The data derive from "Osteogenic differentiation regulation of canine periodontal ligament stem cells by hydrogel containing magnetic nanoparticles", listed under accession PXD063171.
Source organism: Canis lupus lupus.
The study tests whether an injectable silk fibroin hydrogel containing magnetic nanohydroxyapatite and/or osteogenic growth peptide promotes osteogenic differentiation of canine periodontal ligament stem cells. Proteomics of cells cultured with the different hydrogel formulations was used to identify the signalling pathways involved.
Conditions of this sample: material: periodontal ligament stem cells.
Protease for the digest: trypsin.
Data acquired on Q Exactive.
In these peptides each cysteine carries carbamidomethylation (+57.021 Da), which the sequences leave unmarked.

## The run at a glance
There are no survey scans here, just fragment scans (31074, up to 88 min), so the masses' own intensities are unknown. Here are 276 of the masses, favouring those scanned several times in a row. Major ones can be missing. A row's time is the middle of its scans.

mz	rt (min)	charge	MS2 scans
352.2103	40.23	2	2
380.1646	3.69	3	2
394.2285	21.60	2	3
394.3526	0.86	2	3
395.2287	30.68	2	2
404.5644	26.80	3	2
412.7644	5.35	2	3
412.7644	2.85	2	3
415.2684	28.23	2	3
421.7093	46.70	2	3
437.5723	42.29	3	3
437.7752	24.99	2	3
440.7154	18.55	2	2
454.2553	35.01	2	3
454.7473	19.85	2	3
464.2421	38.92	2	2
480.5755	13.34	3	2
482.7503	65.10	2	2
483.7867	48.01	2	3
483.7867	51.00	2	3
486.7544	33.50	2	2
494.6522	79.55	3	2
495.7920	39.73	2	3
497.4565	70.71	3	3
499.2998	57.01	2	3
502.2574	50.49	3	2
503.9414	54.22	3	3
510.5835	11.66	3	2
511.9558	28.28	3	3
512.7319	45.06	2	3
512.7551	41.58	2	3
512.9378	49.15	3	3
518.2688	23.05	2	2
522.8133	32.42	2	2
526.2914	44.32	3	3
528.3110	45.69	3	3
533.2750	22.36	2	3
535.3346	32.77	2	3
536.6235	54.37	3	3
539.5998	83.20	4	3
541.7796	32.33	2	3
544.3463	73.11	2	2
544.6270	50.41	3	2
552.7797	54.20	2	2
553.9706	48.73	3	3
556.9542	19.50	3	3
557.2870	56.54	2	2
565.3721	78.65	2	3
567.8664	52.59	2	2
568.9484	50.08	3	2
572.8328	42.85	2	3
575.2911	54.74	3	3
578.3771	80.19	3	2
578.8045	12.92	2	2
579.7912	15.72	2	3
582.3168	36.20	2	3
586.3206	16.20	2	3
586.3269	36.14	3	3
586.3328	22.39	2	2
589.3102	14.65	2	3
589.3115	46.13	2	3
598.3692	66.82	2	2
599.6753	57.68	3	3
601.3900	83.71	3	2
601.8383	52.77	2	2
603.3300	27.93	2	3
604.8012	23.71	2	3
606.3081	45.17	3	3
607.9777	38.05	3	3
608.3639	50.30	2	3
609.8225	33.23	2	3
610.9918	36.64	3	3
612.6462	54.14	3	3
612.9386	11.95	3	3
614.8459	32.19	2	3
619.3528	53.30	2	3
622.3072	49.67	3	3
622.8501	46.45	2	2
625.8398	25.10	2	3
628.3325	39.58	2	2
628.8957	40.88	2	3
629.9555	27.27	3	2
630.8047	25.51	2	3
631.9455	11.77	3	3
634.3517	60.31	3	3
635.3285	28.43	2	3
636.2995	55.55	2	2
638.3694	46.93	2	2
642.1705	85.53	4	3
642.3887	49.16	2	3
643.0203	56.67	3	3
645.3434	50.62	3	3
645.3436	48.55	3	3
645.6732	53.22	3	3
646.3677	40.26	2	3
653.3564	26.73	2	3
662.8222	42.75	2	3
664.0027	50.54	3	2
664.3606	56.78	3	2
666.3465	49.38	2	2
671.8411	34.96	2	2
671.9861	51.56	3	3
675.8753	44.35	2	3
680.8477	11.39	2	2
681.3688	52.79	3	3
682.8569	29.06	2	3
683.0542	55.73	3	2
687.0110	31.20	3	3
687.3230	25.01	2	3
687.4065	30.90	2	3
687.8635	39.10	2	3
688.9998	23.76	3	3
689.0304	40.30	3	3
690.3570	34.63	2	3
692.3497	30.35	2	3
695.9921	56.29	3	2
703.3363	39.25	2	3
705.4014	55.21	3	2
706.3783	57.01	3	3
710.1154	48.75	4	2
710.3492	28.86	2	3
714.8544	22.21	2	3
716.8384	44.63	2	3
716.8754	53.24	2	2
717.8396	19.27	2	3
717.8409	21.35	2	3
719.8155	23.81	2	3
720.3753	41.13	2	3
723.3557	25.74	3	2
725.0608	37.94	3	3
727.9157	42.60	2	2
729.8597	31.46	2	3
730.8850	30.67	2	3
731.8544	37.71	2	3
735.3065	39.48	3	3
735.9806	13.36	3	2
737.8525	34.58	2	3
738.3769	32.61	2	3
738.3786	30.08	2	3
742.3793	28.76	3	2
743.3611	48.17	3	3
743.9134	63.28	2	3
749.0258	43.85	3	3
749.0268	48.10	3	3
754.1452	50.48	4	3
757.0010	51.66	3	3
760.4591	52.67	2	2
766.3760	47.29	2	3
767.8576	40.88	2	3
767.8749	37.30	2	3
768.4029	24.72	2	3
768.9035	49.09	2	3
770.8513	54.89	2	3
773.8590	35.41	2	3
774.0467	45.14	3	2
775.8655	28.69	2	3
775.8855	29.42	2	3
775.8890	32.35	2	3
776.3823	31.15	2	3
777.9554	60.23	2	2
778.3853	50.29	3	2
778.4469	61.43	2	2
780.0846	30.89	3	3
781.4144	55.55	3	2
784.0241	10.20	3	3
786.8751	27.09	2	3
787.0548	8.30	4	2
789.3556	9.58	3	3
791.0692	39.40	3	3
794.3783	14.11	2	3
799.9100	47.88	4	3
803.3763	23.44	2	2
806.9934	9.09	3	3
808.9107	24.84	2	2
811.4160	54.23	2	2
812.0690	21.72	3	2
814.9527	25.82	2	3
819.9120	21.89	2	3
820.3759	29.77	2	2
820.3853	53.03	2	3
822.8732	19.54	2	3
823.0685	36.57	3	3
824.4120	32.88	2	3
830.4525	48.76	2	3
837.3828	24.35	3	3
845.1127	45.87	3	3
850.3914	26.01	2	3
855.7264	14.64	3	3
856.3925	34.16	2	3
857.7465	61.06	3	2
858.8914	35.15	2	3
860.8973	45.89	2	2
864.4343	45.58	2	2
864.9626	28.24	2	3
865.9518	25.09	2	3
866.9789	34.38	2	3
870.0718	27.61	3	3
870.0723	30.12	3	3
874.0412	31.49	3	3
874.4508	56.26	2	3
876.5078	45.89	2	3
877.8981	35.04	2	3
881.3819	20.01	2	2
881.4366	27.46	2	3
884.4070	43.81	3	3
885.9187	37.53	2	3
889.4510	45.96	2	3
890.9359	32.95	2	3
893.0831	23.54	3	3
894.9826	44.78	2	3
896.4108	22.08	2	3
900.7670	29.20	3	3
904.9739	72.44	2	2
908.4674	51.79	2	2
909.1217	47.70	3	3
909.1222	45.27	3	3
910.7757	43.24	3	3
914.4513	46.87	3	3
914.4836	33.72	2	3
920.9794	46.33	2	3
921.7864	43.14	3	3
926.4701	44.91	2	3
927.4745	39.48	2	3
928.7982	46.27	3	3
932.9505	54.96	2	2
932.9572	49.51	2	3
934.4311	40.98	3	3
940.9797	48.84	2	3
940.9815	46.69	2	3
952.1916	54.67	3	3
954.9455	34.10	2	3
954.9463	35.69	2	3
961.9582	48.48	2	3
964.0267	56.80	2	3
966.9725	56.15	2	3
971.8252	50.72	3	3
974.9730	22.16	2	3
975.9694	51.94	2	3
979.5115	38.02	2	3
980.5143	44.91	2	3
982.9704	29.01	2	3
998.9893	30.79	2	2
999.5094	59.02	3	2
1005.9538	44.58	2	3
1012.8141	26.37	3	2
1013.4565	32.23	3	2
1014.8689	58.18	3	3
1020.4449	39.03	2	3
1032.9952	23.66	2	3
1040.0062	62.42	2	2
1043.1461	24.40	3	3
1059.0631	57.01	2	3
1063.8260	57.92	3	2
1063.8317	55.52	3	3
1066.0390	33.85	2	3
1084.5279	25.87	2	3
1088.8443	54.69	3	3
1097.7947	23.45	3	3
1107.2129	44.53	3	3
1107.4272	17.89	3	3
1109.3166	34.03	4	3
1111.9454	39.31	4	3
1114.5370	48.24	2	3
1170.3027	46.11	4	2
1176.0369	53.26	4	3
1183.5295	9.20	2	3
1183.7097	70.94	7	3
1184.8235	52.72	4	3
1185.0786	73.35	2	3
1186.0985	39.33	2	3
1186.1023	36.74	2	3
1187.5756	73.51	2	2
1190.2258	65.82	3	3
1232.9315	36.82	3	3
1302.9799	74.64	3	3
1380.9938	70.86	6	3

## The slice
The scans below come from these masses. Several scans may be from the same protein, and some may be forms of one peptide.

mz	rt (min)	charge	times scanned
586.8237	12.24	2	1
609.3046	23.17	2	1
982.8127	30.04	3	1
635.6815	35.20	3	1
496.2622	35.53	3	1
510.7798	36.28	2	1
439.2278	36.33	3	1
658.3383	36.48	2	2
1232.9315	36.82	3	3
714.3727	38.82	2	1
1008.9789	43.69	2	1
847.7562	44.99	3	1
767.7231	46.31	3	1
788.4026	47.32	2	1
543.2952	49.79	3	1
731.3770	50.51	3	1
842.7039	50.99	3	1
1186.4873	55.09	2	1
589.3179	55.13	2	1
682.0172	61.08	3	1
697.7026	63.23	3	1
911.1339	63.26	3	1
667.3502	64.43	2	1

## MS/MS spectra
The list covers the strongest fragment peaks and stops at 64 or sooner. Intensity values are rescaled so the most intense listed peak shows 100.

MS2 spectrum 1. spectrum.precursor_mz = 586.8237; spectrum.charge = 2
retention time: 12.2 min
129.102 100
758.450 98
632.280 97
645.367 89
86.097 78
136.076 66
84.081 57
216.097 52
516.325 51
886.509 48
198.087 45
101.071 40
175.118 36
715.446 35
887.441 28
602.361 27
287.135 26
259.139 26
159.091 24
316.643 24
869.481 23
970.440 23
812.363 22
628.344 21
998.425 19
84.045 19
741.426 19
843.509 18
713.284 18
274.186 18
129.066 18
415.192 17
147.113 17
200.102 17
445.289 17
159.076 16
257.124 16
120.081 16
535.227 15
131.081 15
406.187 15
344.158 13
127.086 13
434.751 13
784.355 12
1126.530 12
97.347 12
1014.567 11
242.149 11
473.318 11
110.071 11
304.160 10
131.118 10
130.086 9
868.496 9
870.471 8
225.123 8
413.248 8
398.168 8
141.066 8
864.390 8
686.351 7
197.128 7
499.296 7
Interpretation: ASGAQLEAK[+43.0058]VR
Posterior probability: 0.90
Source protein: Transmembrane protein 109 (A0A8C0P240)
Fragment matches: 84.05 = E-H2O immonium; 86.10 = L/I immonium; 101.07 = Q immonium; 129.07 = internal GA; 131.08 = a2; 141.07 = b2-H2O; 159.08 = b2; 175.12 = y1; 198.09 = b3-H2O; 200.10 = internal AQ; 216.10 = b3; 242.15 = internal QL; 257.12 = internal GAQ; 259.14 = a4; 274.19 = y2; 287.14 = b4; 344.16 = internal SGAQ; 398.17 = b5-NH3; 415.19 = b5; 434.75 = y7-H2O²⁺; 445.29 = y3; 499.30 = y4-NH3; 516.33 = y4; 628.34 = y5-NH3; 645.37 = y5; 741.43 = y6-NH3; 758.45 = y6; 868.50 = y7-H2O; 869.48 = y7-NH3; 886.51 = y7; 1014.57 = y9

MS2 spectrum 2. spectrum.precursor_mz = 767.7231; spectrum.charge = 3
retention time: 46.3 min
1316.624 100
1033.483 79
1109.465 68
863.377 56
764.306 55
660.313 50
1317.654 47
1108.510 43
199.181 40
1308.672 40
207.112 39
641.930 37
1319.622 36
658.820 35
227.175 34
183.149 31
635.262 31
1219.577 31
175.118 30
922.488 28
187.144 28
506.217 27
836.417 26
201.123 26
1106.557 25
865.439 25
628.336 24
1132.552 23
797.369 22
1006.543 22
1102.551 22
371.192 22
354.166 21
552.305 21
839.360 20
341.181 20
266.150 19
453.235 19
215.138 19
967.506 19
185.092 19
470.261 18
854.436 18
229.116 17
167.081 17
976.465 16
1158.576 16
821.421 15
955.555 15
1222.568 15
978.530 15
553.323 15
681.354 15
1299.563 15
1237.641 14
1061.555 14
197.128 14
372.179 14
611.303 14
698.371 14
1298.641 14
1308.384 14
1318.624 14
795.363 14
Interpretation: QLEVVESSIPSVGLVEESEDR
Posterior probability: 0.99
Source protein: Nesprin-1 (SYNE1, A0A8C0SWQ7)
Fragment matches: 167.08 = internal PS-H2O; 175.12 = y1; 185.09 = internal PS; 201.12 = internal SI; 229.12 = internal EV; 341.18 = internal PSVG; 354.17 = b3-NH3; 371.19 = b3; 453.24 = b4-NH3; 470.26 = b4; 506.22 = y4; 552.31 = b5-NH3; 635.26 = y5; 658.82 = y12²⁺; 698.37 = b6; 764.31 = y6; 863.38 = y7; 967.51 = b9-H2O; 976.47 = y8; 1033.48 = y9; 1132.55 = y10; 1219.58 = y11; 1308.67 = b13-NH3; 1316.62 = y12

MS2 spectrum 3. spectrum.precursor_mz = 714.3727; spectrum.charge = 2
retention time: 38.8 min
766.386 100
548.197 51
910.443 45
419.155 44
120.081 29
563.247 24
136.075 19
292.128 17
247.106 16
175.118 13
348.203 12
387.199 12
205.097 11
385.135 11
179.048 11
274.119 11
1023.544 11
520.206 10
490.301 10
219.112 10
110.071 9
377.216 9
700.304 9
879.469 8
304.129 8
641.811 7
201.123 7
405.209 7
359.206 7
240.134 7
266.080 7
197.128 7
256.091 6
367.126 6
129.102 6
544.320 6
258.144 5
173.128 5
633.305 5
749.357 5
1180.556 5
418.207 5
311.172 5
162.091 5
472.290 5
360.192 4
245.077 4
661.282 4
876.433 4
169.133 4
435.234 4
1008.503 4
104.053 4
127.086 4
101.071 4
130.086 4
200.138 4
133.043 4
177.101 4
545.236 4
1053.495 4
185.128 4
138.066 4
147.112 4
Interpretation: FGSLLPIHPVTSC
Posterior probability: 0.99
Source protein: Serine/threonine-protein phosphatase 2A activator (PTPA, A0A8C0S3U0)
Fragment matches: 110.07 = H immonium; 120.08 = F immonium; 133.04 = C(cam) immonium; 177.10 = a2; 179.05 = y1; 205.10 = b2; 240.13 = internal GSL-H2O; 258.14 = internal GSL; 266.08 = y2; 274.12 = b3-H2O; 292.13 = b3; 348.20 = internal PIH; 367.13 = y3; 377.22 = a4; 387.20 = b4-H2O; 405.21 = b4; 435.23 = internal HPVT; 544.32 = internal PIHPV; 545.24 = y5-H2O; 563.25 = y5; 700.30 = y6; 910.44 = y8

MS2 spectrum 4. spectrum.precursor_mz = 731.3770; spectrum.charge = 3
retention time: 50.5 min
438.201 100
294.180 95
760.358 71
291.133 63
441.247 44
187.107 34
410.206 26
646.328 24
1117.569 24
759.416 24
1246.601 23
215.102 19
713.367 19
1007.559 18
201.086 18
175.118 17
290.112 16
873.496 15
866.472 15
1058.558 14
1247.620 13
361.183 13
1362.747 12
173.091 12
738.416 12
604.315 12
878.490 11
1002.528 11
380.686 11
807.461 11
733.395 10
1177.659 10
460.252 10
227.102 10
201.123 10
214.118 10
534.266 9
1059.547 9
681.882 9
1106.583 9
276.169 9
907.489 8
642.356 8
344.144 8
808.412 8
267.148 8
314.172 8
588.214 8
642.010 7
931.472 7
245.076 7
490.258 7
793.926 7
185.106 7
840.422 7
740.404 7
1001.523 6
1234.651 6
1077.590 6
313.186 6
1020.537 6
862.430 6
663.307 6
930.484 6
Interpretation: GDTTMLKPTLMAAVPEIMDR via the M+2 peak
Posterior probability: 0.70
Source protein: long-chain-fatty-acid--CoA ligase (ACSL3, A0A8C0RK60), if the peptide is right
Fragment matches: 175.12 = y1; 380.69 = y6²⁺; 534.27 = y4; 663.31 = y5; 713.37 = y13-H2O²⁺; 760.36 = y6; 930.48 = y8; 1001.52 = y9; 1002.53 = y9 iso1; 1058.56 = b10

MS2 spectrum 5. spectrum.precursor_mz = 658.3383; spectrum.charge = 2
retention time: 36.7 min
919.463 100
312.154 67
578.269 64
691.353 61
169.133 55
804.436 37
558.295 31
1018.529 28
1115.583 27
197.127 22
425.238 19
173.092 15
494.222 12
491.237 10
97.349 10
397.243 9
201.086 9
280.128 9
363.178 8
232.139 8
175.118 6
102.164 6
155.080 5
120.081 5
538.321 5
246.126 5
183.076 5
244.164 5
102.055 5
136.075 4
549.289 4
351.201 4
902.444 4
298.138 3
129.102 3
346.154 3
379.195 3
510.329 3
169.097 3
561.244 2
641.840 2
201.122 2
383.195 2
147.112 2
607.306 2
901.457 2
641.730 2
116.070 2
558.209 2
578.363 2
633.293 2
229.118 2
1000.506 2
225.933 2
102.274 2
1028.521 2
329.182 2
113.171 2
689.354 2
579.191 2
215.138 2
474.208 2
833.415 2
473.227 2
Interpretation: EAPVDLLSQMGR
Posterior probability: 0.99
Source protein: Transmembrane protein 109 (A0A8C0P240)
Fragment matches: 102.06 = a1; 169.10 = internal AP; 169.13 = internal PV-CO; 173.09 = a2; 175.12 = y1; 183.08 = b2-H2O; 197.13 = internal PV; 201.09 = b2; 201.12 = internal LS; 229.12 = internal DL; 232.14 = y2; 280.13 = b3-H2O; 298.14 = b3; 312.15 = internal PVD; 329.18 = internal LSQ; 346.15 = y3-NH3; 363.18 = y3; 379.20 = b4-H2O; 425.24 = internal PVDL; 473.23 = y4-H2O; 474.21 = y4-NH3; 491.24 = y4; 494.22 = b5-H2O; 538.32 = internal PVDLL; 549.29 = y10-H2O²⁺; 558.30 = y10²⁺; 561.24 = y5-NH3; 578.27 = y5; 607.31 = b6-H2O; 691.35 = y6; 804.44 = y7; 901.46 = y8-H2O; 902.44 = y8-NH3; 919.46 = y8; 1018.53 = y9; 1115.58 = y10

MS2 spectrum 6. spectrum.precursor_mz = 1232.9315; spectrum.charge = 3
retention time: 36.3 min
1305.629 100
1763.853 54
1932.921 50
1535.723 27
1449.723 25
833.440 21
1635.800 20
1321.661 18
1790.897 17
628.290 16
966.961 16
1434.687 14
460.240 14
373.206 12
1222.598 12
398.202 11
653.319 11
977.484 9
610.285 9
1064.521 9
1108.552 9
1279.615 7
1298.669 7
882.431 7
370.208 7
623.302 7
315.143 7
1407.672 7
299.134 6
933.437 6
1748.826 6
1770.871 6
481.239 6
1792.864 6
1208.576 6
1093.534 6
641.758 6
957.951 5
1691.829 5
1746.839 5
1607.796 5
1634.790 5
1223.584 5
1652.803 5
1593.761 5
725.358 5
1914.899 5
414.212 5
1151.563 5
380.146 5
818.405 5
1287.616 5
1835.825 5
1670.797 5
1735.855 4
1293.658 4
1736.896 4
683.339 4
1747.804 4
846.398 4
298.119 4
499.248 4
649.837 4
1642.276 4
Interpretation: unassigned

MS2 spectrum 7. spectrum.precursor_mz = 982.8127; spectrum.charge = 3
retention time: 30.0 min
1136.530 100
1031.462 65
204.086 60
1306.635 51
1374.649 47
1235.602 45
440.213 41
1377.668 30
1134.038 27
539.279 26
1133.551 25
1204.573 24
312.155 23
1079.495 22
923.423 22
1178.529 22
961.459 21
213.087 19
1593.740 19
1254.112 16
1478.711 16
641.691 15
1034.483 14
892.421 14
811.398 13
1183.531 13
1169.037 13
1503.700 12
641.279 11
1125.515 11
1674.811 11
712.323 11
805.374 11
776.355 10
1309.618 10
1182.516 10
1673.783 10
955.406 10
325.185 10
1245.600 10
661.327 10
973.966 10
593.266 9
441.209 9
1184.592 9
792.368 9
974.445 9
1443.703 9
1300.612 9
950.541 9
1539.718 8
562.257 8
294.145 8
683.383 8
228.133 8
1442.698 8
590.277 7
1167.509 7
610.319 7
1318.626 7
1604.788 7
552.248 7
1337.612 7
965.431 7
Interpretation: DPVQVAAPSDHGVGIEPVFPENTENAEK
Posterior probability: 0.99
Source protein: Tripeptidyl-peptidase 2 (TPP2, A0A8C0TQ75)
Fragment matches: 213.09 = b2; 294.15 = b3-H2O; 312.16 = b3; 325.19 = internal PVQ; 440.21 = b4; 539.28 = b5; 590.28 = y5; 593.27 = internal PSDHGV; 610.32 = b6; 805.37 = y7; 1031.46 = y9; 1169.04 = y22²⁺; 1178.53 = y10; 1204.57 = y23²⁺; 1245.60 = y24-NH3²⁺; 1254.11 = y24²⁺; 1300.61 = b25²⁺; 1309.62 = y25-NH3²⁺; 1374.65 = y12; 1443.70 = b15; 1503.70 = y13; 1673.78 = y15
Likely also present: GTGGVDTAAVGGVFDVSNADR, 2+, precursor 982.97. Ions: 562.26 = y5; 661.33 = y6; 776.36 = y7; 923.42 = y8; 1136.53 = y11; 1235.60 = y12; 1306.64 = y13; 1377.67 = y14; 1478.71 = y15; 1593.74 = y16

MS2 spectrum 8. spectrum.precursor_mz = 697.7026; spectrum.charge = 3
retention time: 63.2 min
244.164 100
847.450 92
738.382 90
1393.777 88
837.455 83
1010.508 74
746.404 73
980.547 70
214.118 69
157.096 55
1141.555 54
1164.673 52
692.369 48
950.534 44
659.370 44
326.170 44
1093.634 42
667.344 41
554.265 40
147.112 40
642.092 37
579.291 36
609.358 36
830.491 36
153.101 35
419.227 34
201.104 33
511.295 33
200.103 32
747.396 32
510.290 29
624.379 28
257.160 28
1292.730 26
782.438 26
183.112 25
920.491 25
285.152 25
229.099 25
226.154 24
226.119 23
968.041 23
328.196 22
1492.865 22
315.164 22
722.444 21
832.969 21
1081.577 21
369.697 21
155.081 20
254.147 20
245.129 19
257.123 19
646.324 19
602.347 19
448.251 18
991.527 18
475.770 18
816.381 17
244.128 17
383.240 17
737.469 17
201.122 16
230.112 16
Interpretation: PMPLDIAVIMYTSGSTGLPK
Posterior probability: 0.99
Source protein: long-chain-fatty-acid--CoA ligase (ACSL3, A0A8C0RK60)
Fragment matches: 147.11 = y1; 201.10 = a2; 226.15 = y2-H2O; 229.10 = b2; 244.16 = y2; 326.17 = internal PLD; 510.29 = internal PLDIA; 554.27 = b5; 602.35 = y6; 609.36 = internal PLDIAV; 659.37 = y7; 667.34 = b6; 738.38 = b7; 746.40 = y8; 837.46 = b8; 847.45 = y9; 950.53 = b9; 1010.51 = y10; 1081.58 = b10; 1141.56 = y11

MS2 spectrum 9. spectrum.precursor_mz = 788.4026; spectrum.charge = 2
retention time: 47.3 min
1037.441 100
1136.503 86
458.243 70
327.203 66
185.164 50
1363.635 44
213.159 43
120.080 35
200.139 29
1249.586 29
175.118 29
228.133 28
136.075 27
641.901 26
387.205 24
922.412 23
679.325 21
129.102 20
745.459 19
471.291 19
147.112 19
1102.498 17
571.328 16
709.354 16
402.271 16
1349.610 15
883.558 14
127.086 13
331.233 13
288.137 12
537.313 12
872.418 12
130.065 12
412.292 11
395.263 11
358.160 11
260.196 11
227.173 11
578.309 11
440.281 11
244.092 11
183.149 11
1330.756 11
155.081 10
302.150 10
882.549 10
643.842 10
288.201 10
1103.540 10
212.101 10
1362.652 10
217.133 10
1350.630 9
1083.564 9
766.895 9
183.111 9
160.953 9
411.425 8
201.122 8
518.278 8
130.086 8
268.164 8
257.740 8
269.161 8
Interpretation: VLNLVDNEMEMLR
Posterior probability: 0.90
Source protein: Transforming growth factor beta activator LRRC32 (LRRC32, A0A8I3N695)
Fragment matches: 175.12 = y1; 185.16 = a2; 200.14 = internal LN-CO; 213.16 = b2; 228.13 = internal LN; 244.09 = internal NE; 288.20 = y2; 327.20 = b3; 412.29 = a4; 440.28 = b4; 679.33 = y5; 922.41 = y7; 1037.44 = y8; 1136.50 = y9; 1249.59 = y10; 1363.64 = y11

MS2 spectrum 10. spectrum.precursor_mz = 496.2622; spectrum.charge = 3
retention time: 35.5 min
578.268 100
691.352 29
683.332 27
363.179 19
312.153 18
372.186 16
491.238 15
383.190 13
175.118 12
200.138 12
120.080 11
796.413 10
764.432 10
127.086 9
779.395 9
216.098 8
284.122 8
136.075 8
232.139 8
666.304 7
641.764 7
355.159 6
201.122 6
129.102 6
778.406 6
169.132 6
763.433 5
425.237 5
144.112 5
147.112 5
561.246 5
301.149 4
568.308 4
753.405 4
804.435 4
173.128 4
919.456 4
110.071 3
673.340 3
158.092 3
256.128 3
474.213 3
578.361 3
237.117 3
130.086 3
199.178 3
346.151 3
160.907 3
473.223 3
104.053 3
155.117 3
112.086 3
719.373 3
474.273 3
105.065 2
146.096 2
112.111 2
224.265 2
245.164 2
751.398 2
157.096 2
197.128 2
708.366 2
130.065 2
Relative to scan 5, this peptide measures about 171.10 Da heavier. Recurring here: that scan's y1, y2, y3, y4, y5, y6, y7 and y8. Shifted by that mass: that scan's b2 to 372.19 (b3 here).
Interpretation: [+43.0058]-KEAPVDLLSQMGR
Posterior probability: 0.80
Other contenders: K[+43.0058]EAPVDLLSQMGR (confidence 0.05)
Same sequence; the site is what is uncertain.
Source protein: Transmembrane protein 109 (A0A8C0P240)
Fragment matches, taking the likeliest candidate: 104.05 = M immonium; 112.09 = R-NH3 immonium; 144.11 = a1; 158.09 = y1-NH3; 169.13 = internal PV-CO; 173.13 = internal LS-CO; 175.12 = y1; 197.13 = internal PV; 201.12 = internal LS; 216.10 = internal SQ; 232.14 = y2; 284.12 = b2-NH3; 301.15 = b2; 312.15 = internal PVD; 346.15 = y3-NH3; 355.16 = b3-NH3; 363.18 = y3; 372.19 = b3; 383.19 = internal APVD; 425.24 = internal PVDL; 473.22 = y4-H2O; 474.21 = y4-NH3; 491.24 = y4; 561.25 = y5-NH3; 568.31 = b5; 578.27 = y5; 666.30 = b6-NH3; 673.34 = y6-H2O; 683.33 = b6; 691.35 = y6; 778.41 = b7-H2O; 779.40 = b7-NH3; 796.41 = b7; 804.44 = y7; 919.46 = y8

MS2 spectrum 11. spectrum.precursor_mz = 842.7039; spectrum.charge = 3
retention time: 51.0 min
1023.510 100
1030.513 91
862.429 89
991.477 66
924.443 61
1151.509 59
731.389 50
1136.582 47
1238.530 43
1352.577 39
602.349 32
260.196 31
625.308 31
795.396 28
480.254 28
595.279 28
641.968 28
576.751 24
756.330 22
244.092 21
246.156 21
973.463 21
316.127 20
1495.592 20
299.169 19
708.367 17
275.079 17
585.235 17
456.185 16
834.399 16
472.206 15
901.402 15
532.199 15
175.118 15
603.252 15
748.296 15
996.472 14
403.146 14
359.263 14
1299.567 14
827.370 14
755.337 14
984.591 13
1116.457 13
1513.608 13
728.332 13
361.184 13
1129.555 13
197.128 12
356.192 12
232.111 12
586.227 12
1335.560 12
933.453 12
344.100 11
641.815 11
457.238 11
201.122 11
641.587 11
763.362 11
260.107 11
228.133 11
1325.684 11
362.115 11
Interpretation: GLQGTWEELCNSCEMENEVLK
Posterior probability: 0.99
Source protein: long-chain-fatty-acid--CoA ligase (ACSL3, A0A8C0RK60)
Fragment matches: 260.20 = y2; 299.17 = b3; 356.19 = b4; 359.26 = y3; 457.24 = b5; 472.21 = internal ENEV; 602.35 = y5; 625.31 = b6-H2O; 731.39 = y6; 748.30 = y12-NH3²⁺; 755.34 = b7-NH3; 862.43 = y7; 901.40 = b8; 973.46 = y8-H2O; 991.48 = y8; 996.47 = b9-H2O; 1151.51 = y9; 1238.53 = y10; 1335.56 = y11-NH3; 1352.58 = y11; 1495.59 = y12-NH3

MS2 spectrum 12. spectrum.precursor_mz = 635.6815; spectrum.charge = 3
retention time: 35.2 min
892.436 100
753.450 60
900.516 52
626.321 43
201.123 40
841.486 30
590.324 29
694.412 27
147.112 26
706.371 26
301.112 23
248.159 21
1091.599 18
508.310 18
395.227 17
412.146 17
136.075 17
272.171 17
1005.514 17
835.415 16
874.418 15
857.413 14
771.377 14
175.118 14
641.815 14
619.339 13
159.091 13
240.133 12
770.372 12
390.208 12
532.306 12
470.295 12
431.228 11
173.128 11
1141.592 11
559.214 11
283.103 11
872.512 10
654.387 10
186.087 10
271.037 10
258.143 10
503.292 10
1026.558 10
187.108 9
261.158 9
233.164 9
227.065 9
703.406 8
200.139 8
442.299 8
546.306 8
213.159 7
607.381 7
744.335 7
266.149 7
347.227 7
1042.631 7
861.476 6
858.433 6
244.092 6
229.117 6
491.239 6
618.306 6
Interpretation: KIDIPSVFIGESSANSLK
Posterior probability: 0.99
Source protein: E3 ubiquitin-protein ligase RNF13 (RNF13, A0A8C0S8I5)
Fragment matches: 147.11 = y1; 173.13 = internal SL-CO; 186.09 = internal AN; 187.11 = internal SV; 201.12 = internal SL; 229.12 = internal ID; 233.16 = internal FI-CO; 258.14 = y5-NH3²⁺; 261.16 = internal FI; 347.23 = y3; 431.23 = internal PSVF; 442.30 = a4; 470.30 = b4; 532.31 = y5; 619.34 = y6; 626.32 = y12²⁺; 654.39 = b6; 706.37 = y7; 753.45 = b7; 835.42 = y8; 874.42 = y9-H2O; 892.44 = y9; 900.52 = b8; 1005.51 = y10

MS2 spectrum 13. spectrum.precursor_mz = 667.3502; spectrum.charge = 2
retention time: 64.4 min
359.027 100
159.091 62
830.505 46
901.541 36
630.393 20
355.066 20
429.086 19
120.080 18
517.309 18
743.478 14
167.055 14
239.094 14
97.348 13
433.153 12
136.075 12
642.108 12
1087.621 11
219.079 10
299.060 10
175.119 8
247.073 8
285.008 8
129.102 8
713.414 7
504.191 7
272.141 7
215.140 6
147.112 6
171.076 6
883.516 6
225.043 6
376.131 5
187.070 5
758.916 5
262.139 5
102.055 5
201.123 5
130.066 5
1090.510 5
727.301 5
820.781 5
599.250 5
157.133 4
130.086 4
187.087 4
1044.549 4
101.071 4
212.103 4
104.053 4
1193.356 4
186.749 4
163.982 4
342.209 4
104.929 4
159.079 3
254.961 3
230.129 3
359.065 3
Interpretation: DMWASLLSAAIR
Posterior probability: 0.99
Source protein: Nesprin-1 (SYNE1, A0A8C0SWQ7)
Fragment matches: 104.05 = M immonium; 159.09 = W immonium; 175.12 = y1; 219.08 = a2; 247.07 = b2; 433.15 = b3; 504.19 = b4; 517.31 = y5; 630.39 = y6; 743.48 = y7; 830.51 = y8; 901.54 = y9; 1087.62 = y10

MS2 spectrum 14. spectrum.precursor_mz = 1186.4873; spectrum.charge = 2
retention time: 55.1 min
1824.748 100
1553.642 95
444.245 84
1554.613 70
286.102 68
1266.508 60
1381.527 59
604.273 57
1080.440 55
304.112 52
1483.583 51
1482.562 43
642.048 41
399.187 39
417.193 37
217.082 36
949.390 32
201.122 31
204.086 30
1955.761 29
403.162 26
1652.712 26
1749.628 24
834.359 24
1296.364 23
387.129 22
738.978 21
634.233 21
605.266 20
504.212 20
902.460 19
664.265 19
Interpretation: SESLMGDVATDWMDTECPEAK
Posterior probability: 0.99
Source protein: Neurogenic locus notch homolog protein 3 (NOTCH3, A0A8I3P150)
Fragment matches: 201.12 = y2-NH3; 217.08 = b2; 286.10 = b3-H2O; 304.11 = b3; 387.13 = internal ECP; 399.19 = b4-H2O; 403.16 = internal TDW; 417.19 = b4; 444.25 = y4; 604.27 = y5; 605.27 = b6; 834.36 = y7; 949.39 = y8; 1080.44 = y9; 1266.51 = y10; 1381.53 = y11; 1482.56 = y12; 1553.64 = y13; 1652.71 = y14; 1824.75 = y16; 1955.76 = y17

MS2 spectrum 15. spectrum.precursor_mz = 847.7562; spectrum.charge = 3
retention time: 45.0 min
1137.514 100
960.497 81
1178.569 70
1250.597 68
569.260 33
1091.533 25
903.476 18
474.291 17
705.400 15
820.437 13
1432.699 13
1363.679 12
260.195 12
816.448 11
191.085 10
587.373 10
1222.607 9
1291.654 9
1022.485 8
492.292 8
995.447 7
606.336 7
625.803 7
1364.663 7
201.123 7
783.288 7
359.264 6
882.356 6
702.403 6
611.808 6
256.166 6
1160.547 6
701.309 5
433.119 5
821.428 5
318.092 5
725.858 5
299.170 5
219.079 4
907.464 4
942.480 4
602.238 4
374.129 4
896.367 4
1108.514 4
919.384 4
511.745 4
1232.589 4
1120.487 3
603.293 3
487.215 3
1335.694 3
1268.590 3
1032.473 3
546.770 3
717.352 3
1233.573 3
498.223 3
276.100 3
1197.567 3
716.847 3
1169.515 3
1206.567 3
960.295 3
Interpretation: AAIVHNVDSDDLISMGSNDIDVLK
Posterior probability: 0.99
Source protein: E3 ubiquitin-protein ligase RNF13 (RNF13, A0A8C0S8I5)
Fragment matches: 191.09 = internal SM-CO; 201.12 = internal IS; 219.08 = internal SM; 256.17 = b3; 260.20 = y2; 276.10 = internal SMG; 318.09 = internal DSD; 359.26 = y3; 374.13 = internal GSND; 433.12 = internal DSDD; 474.29 = y4; 492.29 = b5; 511.75 = b10²⁺; 569.26 = b11²⁺; 587.37 = y5; 606.34 = b6; 625.80 = b12²⁺; 702.40 = y6; 705.40 = b7; 716.85 = b14-H2O²⁺; 717.35 = b14-NH3²⁺; 725.86 = b14²⁺; 816.45 = y7; 820.44 = b8; 903.48 = y8; 907.46 = b9; 942.48 = y9-H2O; 960.50 = y9; 1022.49 = b10; 1091.53 = y10; 1120.49 = b11-NH3; 1137.51 = b11; 1160.55 = y11-H2O; 1178.57 = y11; 1222.61 = a12; 1232.59 = b12-H2O; 1233.57 = b12-NH3; 1250.60 = b12; 1291.65 = y12; 1335.69 = a13; 1363.68 = b13; 1432.70 = b14-H2O

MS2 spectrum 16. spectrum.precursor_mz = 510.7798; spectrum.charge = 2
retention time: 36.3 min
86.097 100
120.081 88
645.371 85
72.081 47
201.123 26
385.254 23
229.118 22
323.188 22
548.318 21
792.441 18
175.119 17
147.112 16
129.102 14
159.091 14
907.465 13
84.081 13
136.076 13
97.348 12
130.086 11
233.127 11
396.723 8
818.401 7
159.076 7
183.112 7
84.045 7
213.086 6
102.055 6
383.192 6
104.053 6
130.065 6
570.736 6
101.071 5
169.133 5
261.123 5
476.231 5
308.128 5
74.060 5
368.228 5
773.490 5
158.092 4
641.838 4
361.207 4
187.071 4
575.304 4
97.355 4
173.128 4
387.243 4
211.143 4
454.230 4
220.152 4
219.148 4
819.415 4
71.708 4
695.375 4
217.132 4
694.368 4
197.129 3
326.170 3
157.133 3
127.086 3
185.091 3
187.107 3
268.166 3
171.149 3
Interpretation: LDFPYPLR
Posterior probability: 0.99
Source protein: Neurogenic locus notch homolog protein 3 (NOTCH3, A0A8I3P150)
Fragment matches: 86.10 = L/I immonium; 120.08 = F immonium; 136.08 = Y immonium; 158.09 = y1-NH3; 175.12 = y1; 201.12 = a2; 211.14 = internal PL; 229.12 = b2; 233.13 = internal PY-CO; 261.12 = internal PY; 323.19 = y5²⁺; 368.23 = y3-NH3; 385.25 = y3; 396.72 = y6²⁺; 548.32 = y4; 645.37 = y5; 792.44 = y6; 907.47 = y7
Likely also present: ASPVADAVGWVDVDK, 3+, precursor 510.26. Ions: 147.11 = y1; 159.08 = b2; 361.21 = y3; 476.23 = y4; 575.30 = y5; 818.40 = y7

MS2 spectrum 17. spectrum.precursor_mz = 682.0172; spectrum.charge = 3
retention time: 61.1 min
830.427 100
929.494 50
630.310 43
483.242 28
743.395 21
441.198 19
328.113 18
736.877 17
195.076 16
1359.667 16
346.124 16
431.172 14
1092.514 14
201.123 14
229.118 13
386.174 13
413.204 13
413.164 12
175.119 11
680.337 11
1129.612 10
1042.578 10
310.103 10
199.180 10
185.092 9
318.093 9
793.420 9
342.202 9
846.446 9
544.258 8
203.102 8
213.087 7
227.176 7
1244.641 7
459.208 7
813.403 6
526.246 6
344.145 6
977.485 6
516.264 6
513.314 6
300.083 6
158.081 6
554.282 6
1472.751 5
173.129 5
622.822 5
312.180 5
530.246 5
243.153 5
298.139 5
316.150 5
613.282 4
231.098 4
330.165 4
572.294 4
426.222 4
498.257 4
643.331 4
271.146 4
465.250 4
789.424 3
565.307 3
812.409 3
Interpretation: ETDLLLDDSLVSLFGNHR
Posterior probability: 0.99
Source protein: Peroxiredoxin-5, mitochondrial (PRDX5, A0A8P0TRG3)
Fragment matches: 173.13 = internal SL-CO; 175.12 = y1; 199.18 = internal LL-CO; 201.12 = internal SL; 203.10 = a2; 213.09 = b2-H2O; 227.18 = internal LL; 229.12 = internal DL; 231.10 = b2; 298.14 = internal DSL-H2O; 300.08 = internal DDS-H2O; 312.18 = y2; 316.15 = internal DSL; 318.09 = internal DDS; 328.11 = b3-H2O; 330.17 = internal TDL; 342.20 = internal DLL; 344.15 = internal LDD; 346.12 = b3; 426.22 = y3; 441.20 = b4-H2O; 459.21 = b4; 465.25 = y8²⁺; 483.24 = y4; 554.28 = b5-H2O; 565.31 = y10²⁺; 572.29 = b5; 613.28 = y5-NH3; 622.82 = y11²⁺; 630.31 = y5; 680.34 = y12²⁺; 736.88 = y13²⁺; 743.40 = y6; 793.42 = y14²⁺; 812.41 = y7-H2O; 813.40 = y7-NH3; 830.43 = y7; 929.49 = y8; 1042.58 = y9; 1129.61 = y10; 1244.64 = y11; 1359.67 = y12; 1472.75 = y13

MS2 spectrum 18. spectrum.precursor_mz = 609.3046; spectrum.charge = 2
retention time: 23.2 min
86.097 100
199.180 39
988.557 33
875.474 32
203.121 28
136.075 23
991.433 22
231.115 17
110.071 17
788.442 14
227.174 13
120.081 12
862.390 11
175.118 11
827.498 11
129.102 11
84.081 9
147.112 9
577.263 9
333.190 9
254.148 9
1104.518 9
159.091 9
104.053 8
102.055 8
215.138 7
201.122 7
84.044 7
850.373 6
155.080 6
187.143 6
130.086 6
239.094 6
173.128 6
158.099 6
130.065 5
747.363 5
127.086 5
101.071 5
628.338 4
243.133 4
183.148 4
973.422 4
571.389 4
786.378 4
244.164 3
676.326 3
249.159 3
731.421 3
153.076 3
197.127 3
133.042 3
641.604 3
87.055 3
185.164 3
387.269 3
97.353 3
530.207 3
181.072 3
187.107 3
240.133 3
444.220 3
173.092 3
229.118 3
Interpretation: ILEDAVDEWK
Posterior probability: 0.99
Source protein: Nesprin-1 (SYNE1, A0A8C0SWQ7)
Fragment matches: 84.04 = E-H2O immonium; 84.08 = K-NH3 immonium; 86.10 = L/I immonium; 102.06 = E immonium; 129.10 = y1-H2O; 130.09 = y1-NH3; 147.11 = y1; 159.09 = W immonium; 199.18 = a2; 227.17 = b2; 333.19 = y2; 444.22 = y3-H2O; 577.26 = y4; 676.33 = y5; 747.36 = y6; 862.39 = y7; 973.42 = y8-H2O; 991.43 = y8; 1104.52 = y9
Likely also present: MVLSGCAIIVR, 2+, precursor 609.84. Ions: 175.12 = y1; 231.12 = b2; 387.27 = y3; 571.39 = y5; 731.42 = y6; 788.44 = y7; 875.47 = y8; 988.56 = y9

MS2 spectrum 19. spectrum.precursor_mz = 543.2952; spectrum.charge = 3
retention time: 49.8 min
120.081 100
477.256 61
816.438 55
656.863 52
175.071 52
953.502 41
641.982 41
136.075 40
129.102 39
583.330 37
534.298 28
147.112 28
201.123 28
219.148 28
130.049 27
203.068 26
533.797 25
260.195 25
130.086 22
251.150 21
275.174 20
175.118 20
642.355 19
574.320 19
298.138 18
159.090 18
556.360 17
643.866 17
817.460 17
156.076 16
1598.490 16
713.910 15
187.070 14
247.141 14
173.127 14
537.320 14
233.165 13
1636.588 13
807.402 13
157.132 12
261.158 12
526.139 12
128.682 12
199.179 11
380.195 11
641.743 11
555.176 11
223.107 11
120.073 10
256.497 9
Interpretation: DSLFVLHELGEQLK
Posterior probability: 0.99
Source protein: Nesprin-1 (SYNE1, A0A8C0SWQ7)
Fragment matches: 120.08 = F immonium; 129.10 = y1-H2O; 130.09 = y1-NH3; 147.11 = y1; 173.13 = internal SL-CO; 175.07 = a2; 187.07 = internal GE; 201.12 = internal SL; 203.07 = b2; 233.17 = internal LF-CO; 251.15 = internal LH; 260.20 = y2; 261.16 = internal LF; 298.14 = b3-H2O; 477.26 = y8²⁺; 533.80 = y9²⁺; 534.30 = y9²⁺ iso1; 574.32 = y5; 583.33 = y10²⁺; 656.86 = y11²⁺; 816.44 = y7; 953.50 = y8

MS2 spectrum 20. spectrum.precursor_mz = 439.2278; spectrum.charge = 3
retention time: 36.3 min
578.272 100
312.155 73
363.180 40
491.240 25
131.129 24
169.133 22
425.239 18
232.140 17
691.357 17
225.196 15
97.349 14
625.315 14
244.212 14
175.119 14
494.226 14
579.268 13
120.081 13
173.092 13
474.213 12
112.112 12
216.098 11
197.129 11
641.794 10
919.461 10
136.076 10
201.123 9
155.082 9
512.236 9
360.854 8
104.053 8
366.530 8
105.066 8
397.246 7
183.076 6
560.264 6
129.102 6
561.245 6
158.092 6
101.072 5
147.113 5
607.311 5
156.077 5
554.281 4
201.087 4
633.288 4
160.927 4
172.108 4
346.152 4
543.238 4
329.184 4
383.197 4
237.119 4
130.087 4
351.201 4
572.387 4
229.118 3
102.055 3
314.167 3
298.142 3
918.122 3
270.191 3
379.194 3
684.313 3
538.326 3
The same neutral mass as scan 5, in a different charge state and at about the same time. Recurring here: that scan's b3, y1, y2, y3, y4, y5, y6 and y8.
Interpretation: EAPVDLLSQMGR
Posterior probability: 0.99
Source protein: Transmembrane protein 109 (A0A8C0P240)
Fragment matches: 101.07 = Q immonium; 102.06 = a1; 104.05 = M immonium; 158.09 = y1-NH3; 169.13 = internal PV-CO; 173.09 = a2; 175.12 = y1; 183.08 = b2-H2O; 197.13 = internal PV; 201.09 = b2; 201.12 = internal LS; 216.10 = internal SQ; 229.12 = internal DL; 232.14 = y2; 298.14 = b3; 312.16 = internal PVD; 329.18 = internal LSQ; 346.15 = y3-NH3; 363.18 = y3; 379.19 = b4-H2O; 425.24 = internal PVDL; 474.21 = y4-NH3; 491.24 = y4; 494.23 = b5-H2O; 512.24 = b5; 538.33 = internal PVDLL; 560.26 = y5-H2O; 561.25 = y5-NH3; 578.27 = y5; 607.31 = b6-H2O; 625.32 = b6; 691.36 = y6; 919.46 = y8

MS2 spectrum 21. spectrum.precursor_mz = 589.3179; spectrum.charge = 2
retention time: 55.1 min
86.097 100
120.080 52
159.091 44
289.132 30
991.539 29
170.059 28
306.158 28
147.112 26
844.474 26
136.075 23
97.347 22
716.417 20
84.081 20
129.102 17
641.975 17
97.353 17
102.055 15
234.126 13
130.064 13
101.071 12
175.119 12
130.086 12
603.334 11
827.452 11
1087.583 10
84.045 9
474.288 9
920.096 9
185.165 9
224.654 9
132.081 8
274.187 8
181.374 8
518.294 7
Interpretation: WFQLEDLVK
Posterior probability: 0.99
Source protein: Nesprin-1 (SYNE1, A0A8C0SWQ7)
Fragment matches: 84.05 = E-H2O immonium; 84.08 = K-NH3 immonium; 86.10 = L/I immonium; 101.07 = Q immonium; 102.06 = E immonium; 120.08 = F immonium; 129.10 = y1-H2O; 130.09 = y1-NH3; 147.11 = y1; 159.09 = W immonium; 306.16 = a2; 474.29 = y4; 603.33 = y5; 716.42 = y6; 827.45 = y7-NH3; 844.47 = y7; 991.54 = y8

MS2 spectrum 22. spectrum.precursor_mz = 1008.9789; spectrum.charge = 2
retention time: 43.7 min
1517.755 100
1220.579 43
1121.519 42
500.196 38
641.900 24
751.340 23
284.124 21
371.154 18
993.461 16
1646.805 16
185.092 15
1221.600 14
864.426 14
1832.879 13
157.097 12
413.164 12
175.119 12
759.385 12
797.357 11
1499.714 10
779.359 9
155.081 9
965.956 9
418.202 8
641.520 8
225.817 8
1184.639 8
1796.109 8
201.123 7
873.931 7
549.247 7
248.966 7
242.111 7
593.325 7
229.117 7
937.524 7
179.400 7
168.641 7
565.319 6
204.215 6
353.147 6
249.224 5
Interpretation: SPGEEPSIVQEITTMQDR
Posterior probability: 0.99
Source protein: Nesprin-1 (SYNE1, A0A8C0SWQ7)
Fragment matches: 155.08 = internal PG; 157.10 = a2; 175.12 = y1; 185.09 = b2; 201.12 = internal SI; 242.11 = b3; 284.12 = internal PGE; 353.15 = b4-H2O; 371.15 = b4; 413.16 = internal PGEE; 418.20 = y3; 500.20 = b5; 549.25 = y4; 751.34 = y6; 759.39 = y13²⁺; 779.36 = b8-H2O; 797.36 = b8; 864.43 = y7; 993.46 = y8; 1121.52 = y9; 1220.58 = y10; 1517.76 = y13; 1646.81 = y14; 1832.88 = y16

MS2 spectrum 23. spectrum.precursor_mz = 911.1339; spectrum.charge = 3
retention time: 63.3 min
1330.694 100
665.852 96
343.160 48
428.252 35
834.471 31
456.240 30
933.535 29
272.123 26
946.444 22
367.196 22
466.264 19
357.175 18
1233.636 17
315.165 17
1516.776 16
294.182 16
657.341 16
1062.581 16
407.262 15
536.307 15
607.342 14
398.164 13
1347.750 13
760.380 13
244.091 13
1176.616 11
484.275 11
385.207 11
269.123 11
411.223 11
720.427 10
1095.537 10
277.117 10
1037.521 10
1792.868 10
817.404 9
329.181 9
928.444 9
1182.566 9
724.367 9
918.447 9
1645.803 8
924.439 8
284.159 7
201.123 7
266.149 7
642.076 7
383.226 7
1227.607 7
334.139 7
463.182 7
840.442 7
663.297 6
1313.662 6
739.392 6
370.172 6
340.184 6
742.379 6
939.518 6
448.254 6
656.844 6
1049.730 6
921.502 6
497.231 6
Interpretation: VGDAIPSVTVFEGEPGNEVNLAELFK
Posterior probability: 0.99
Source protein: Peroxiredoxin-5, mitochondrial (PRDX5, A0A8P0TRG3)
Fragment matches: 201.12 = internal VT; 244.09 = internal NE; 266.15 = internal PSV-H2O; 269.12 = internal PGN; 272.12 = b3; 277.12 = internal FE; 284.16 = internal PSV; 294.18 = y2; 315.17 = a4; 334.14 = internal FEG; 343.16 = b4; 357.18 = internal GDAI; 385.21 = internal PSVT; 398.16 = internal EPGN; 407.26 = y3; 428.25 = a5; 456.24 = b5; 463.18 = internal FEGE; 484.28 = internal PSVTV; 497.23 = internal PGNEV; 536.31 = y4; 607.34 = y5; 656.84 = y12-H2O²⁺; 657.34 = y12-NH3²⁺; 665.85 = y12²⁺; 720.43 = y6; 739.39 = b8; 834.47 = y7; 840.44 = b9; 921.50 = b10-H2O; 933.54 = y8; 939.52 = b10; 1037.52 = y19-H2O²⁺; 1062.58 = y9; 1176.62 = y10; 1233.64 = y11; 1313.66 = y12-NH3; 1330.69 = y12; 1516.78 = y14; 1645.80 = y15; 1792.87 = y16

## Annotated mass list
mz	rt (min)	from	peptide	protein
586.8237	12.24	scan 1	ASGAQLEAK[+43.0058]VR	Transmembrane protein 109 (A0A8C0P240)
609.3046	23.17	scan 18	ILEDAVDEWK	SYNE1
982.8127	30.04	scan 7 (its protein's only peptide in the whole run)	DPVQVAAPSDHGVGIEPVFPENTENAEK	TPP2 (rests on one peptide)
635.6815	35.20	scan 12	KIDIPSVFIGESSANSLK	RNF13
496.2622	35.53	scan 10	[+43.0058]-KEAPVDLLSQMGR (site uncertain)	Transmembrane protein 109 (A0A8C0P240)
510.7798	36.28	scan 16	LDFPYPLR	NOTCH3
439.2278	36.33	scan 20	EAPVDLLSQMGR	Transmembrane protein 109 (A0A8C0P240)
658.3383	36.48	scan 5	EAPVDLLSQMGR	Transmembrane protein 109 (A0A8C0P240)
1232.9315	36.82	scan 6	no label	-
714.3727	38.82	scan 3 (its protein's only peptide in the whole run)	FGSLLPIHPVTSC	PTPA (rests on one peptide)
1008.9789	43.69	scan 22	SPGEEPSIVQEITTMQDR	SYNE1
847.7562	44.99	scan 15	AAIVHNVDSDDLISMGSNDIDVLK	RNF13
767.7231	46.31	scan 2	QLEVVESSIPSVGLVEESEDR	SYNE1
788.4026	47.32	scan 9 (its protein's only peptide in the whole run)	VLNLVDNEMEMLR	LRRC32 (rests on one peptide)
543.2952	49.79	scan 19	DSLFVLHELGEQLK	SYNE1
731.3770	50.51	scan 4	GDTTMLKPTLMAAVPEIMDR via the M+2 peak (uncertain)	ACSL3, if the peptide is right
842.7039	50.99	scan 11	GLQGTWEELCNSCEMENEVLK	ACSL3
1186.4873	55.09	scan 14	SESLMGDVATDWMDTECPEAK	NOTCH3
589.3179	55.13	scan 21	WFQLEDLVK	SYNE1
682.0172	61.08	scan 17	ETDLLLDDSLVSLFGNHR	PRDX5
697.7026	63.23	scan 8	PMPLDIAVIMYTSGSTGLPK	ACSL3
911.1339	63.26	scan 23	VGDAIPSVTVFEGEPGNEVNLAELFK	PRDX5
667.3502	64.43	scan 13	DMWASLLSAAIR	SYNE1

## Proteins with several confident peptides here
- Scans 1, 5, 10 and 20: 3 peptides of Transmembrane protein 109 (A0A8C0P240). These scans cover residues 47-59 and 207-217 of its 351 residues.
- Scans 2, 13, 18, 19, 21 and 22: 6 peptides of Nesprin-1 (SYNE1, A0A8C0SWQ7). These scans cover residues 3368-3379, 4325-4333, 5205-5214, 5286-5303, 6705-6725 and 7299-7312 of its 8798 residues.
- Scans 8 and 11: 2 peptides of long-chain-fatty-acid--CoA ligase (ACSL3, A0A8C0RK60). These scans cover residues 276-295 and 640-660 of its 720 residues. Scan 4 may belong here too.
- Scans 12 and 15: 2 peptides of E3 ubiquitin-protein ligase RNF13 (RNF13, A0A8C0S8I5). These scans cover residues 118-159 of its 381 residues.
- Scans 14 and 16: 2 peptides of Neurogenic locus notch homolog protein 3 (NOTCH3, A0A8I3P150). These scans cover residues 1764-1771 and 1854-1874 of its 2465 residues.
- Scans 17 and 23: 2 peptides of Peroxiredoxin-5, mitochondrial (PRDX5, A0A8P0TRG3). These scans cover residues 192-217 and 294-311 of its 353 residues.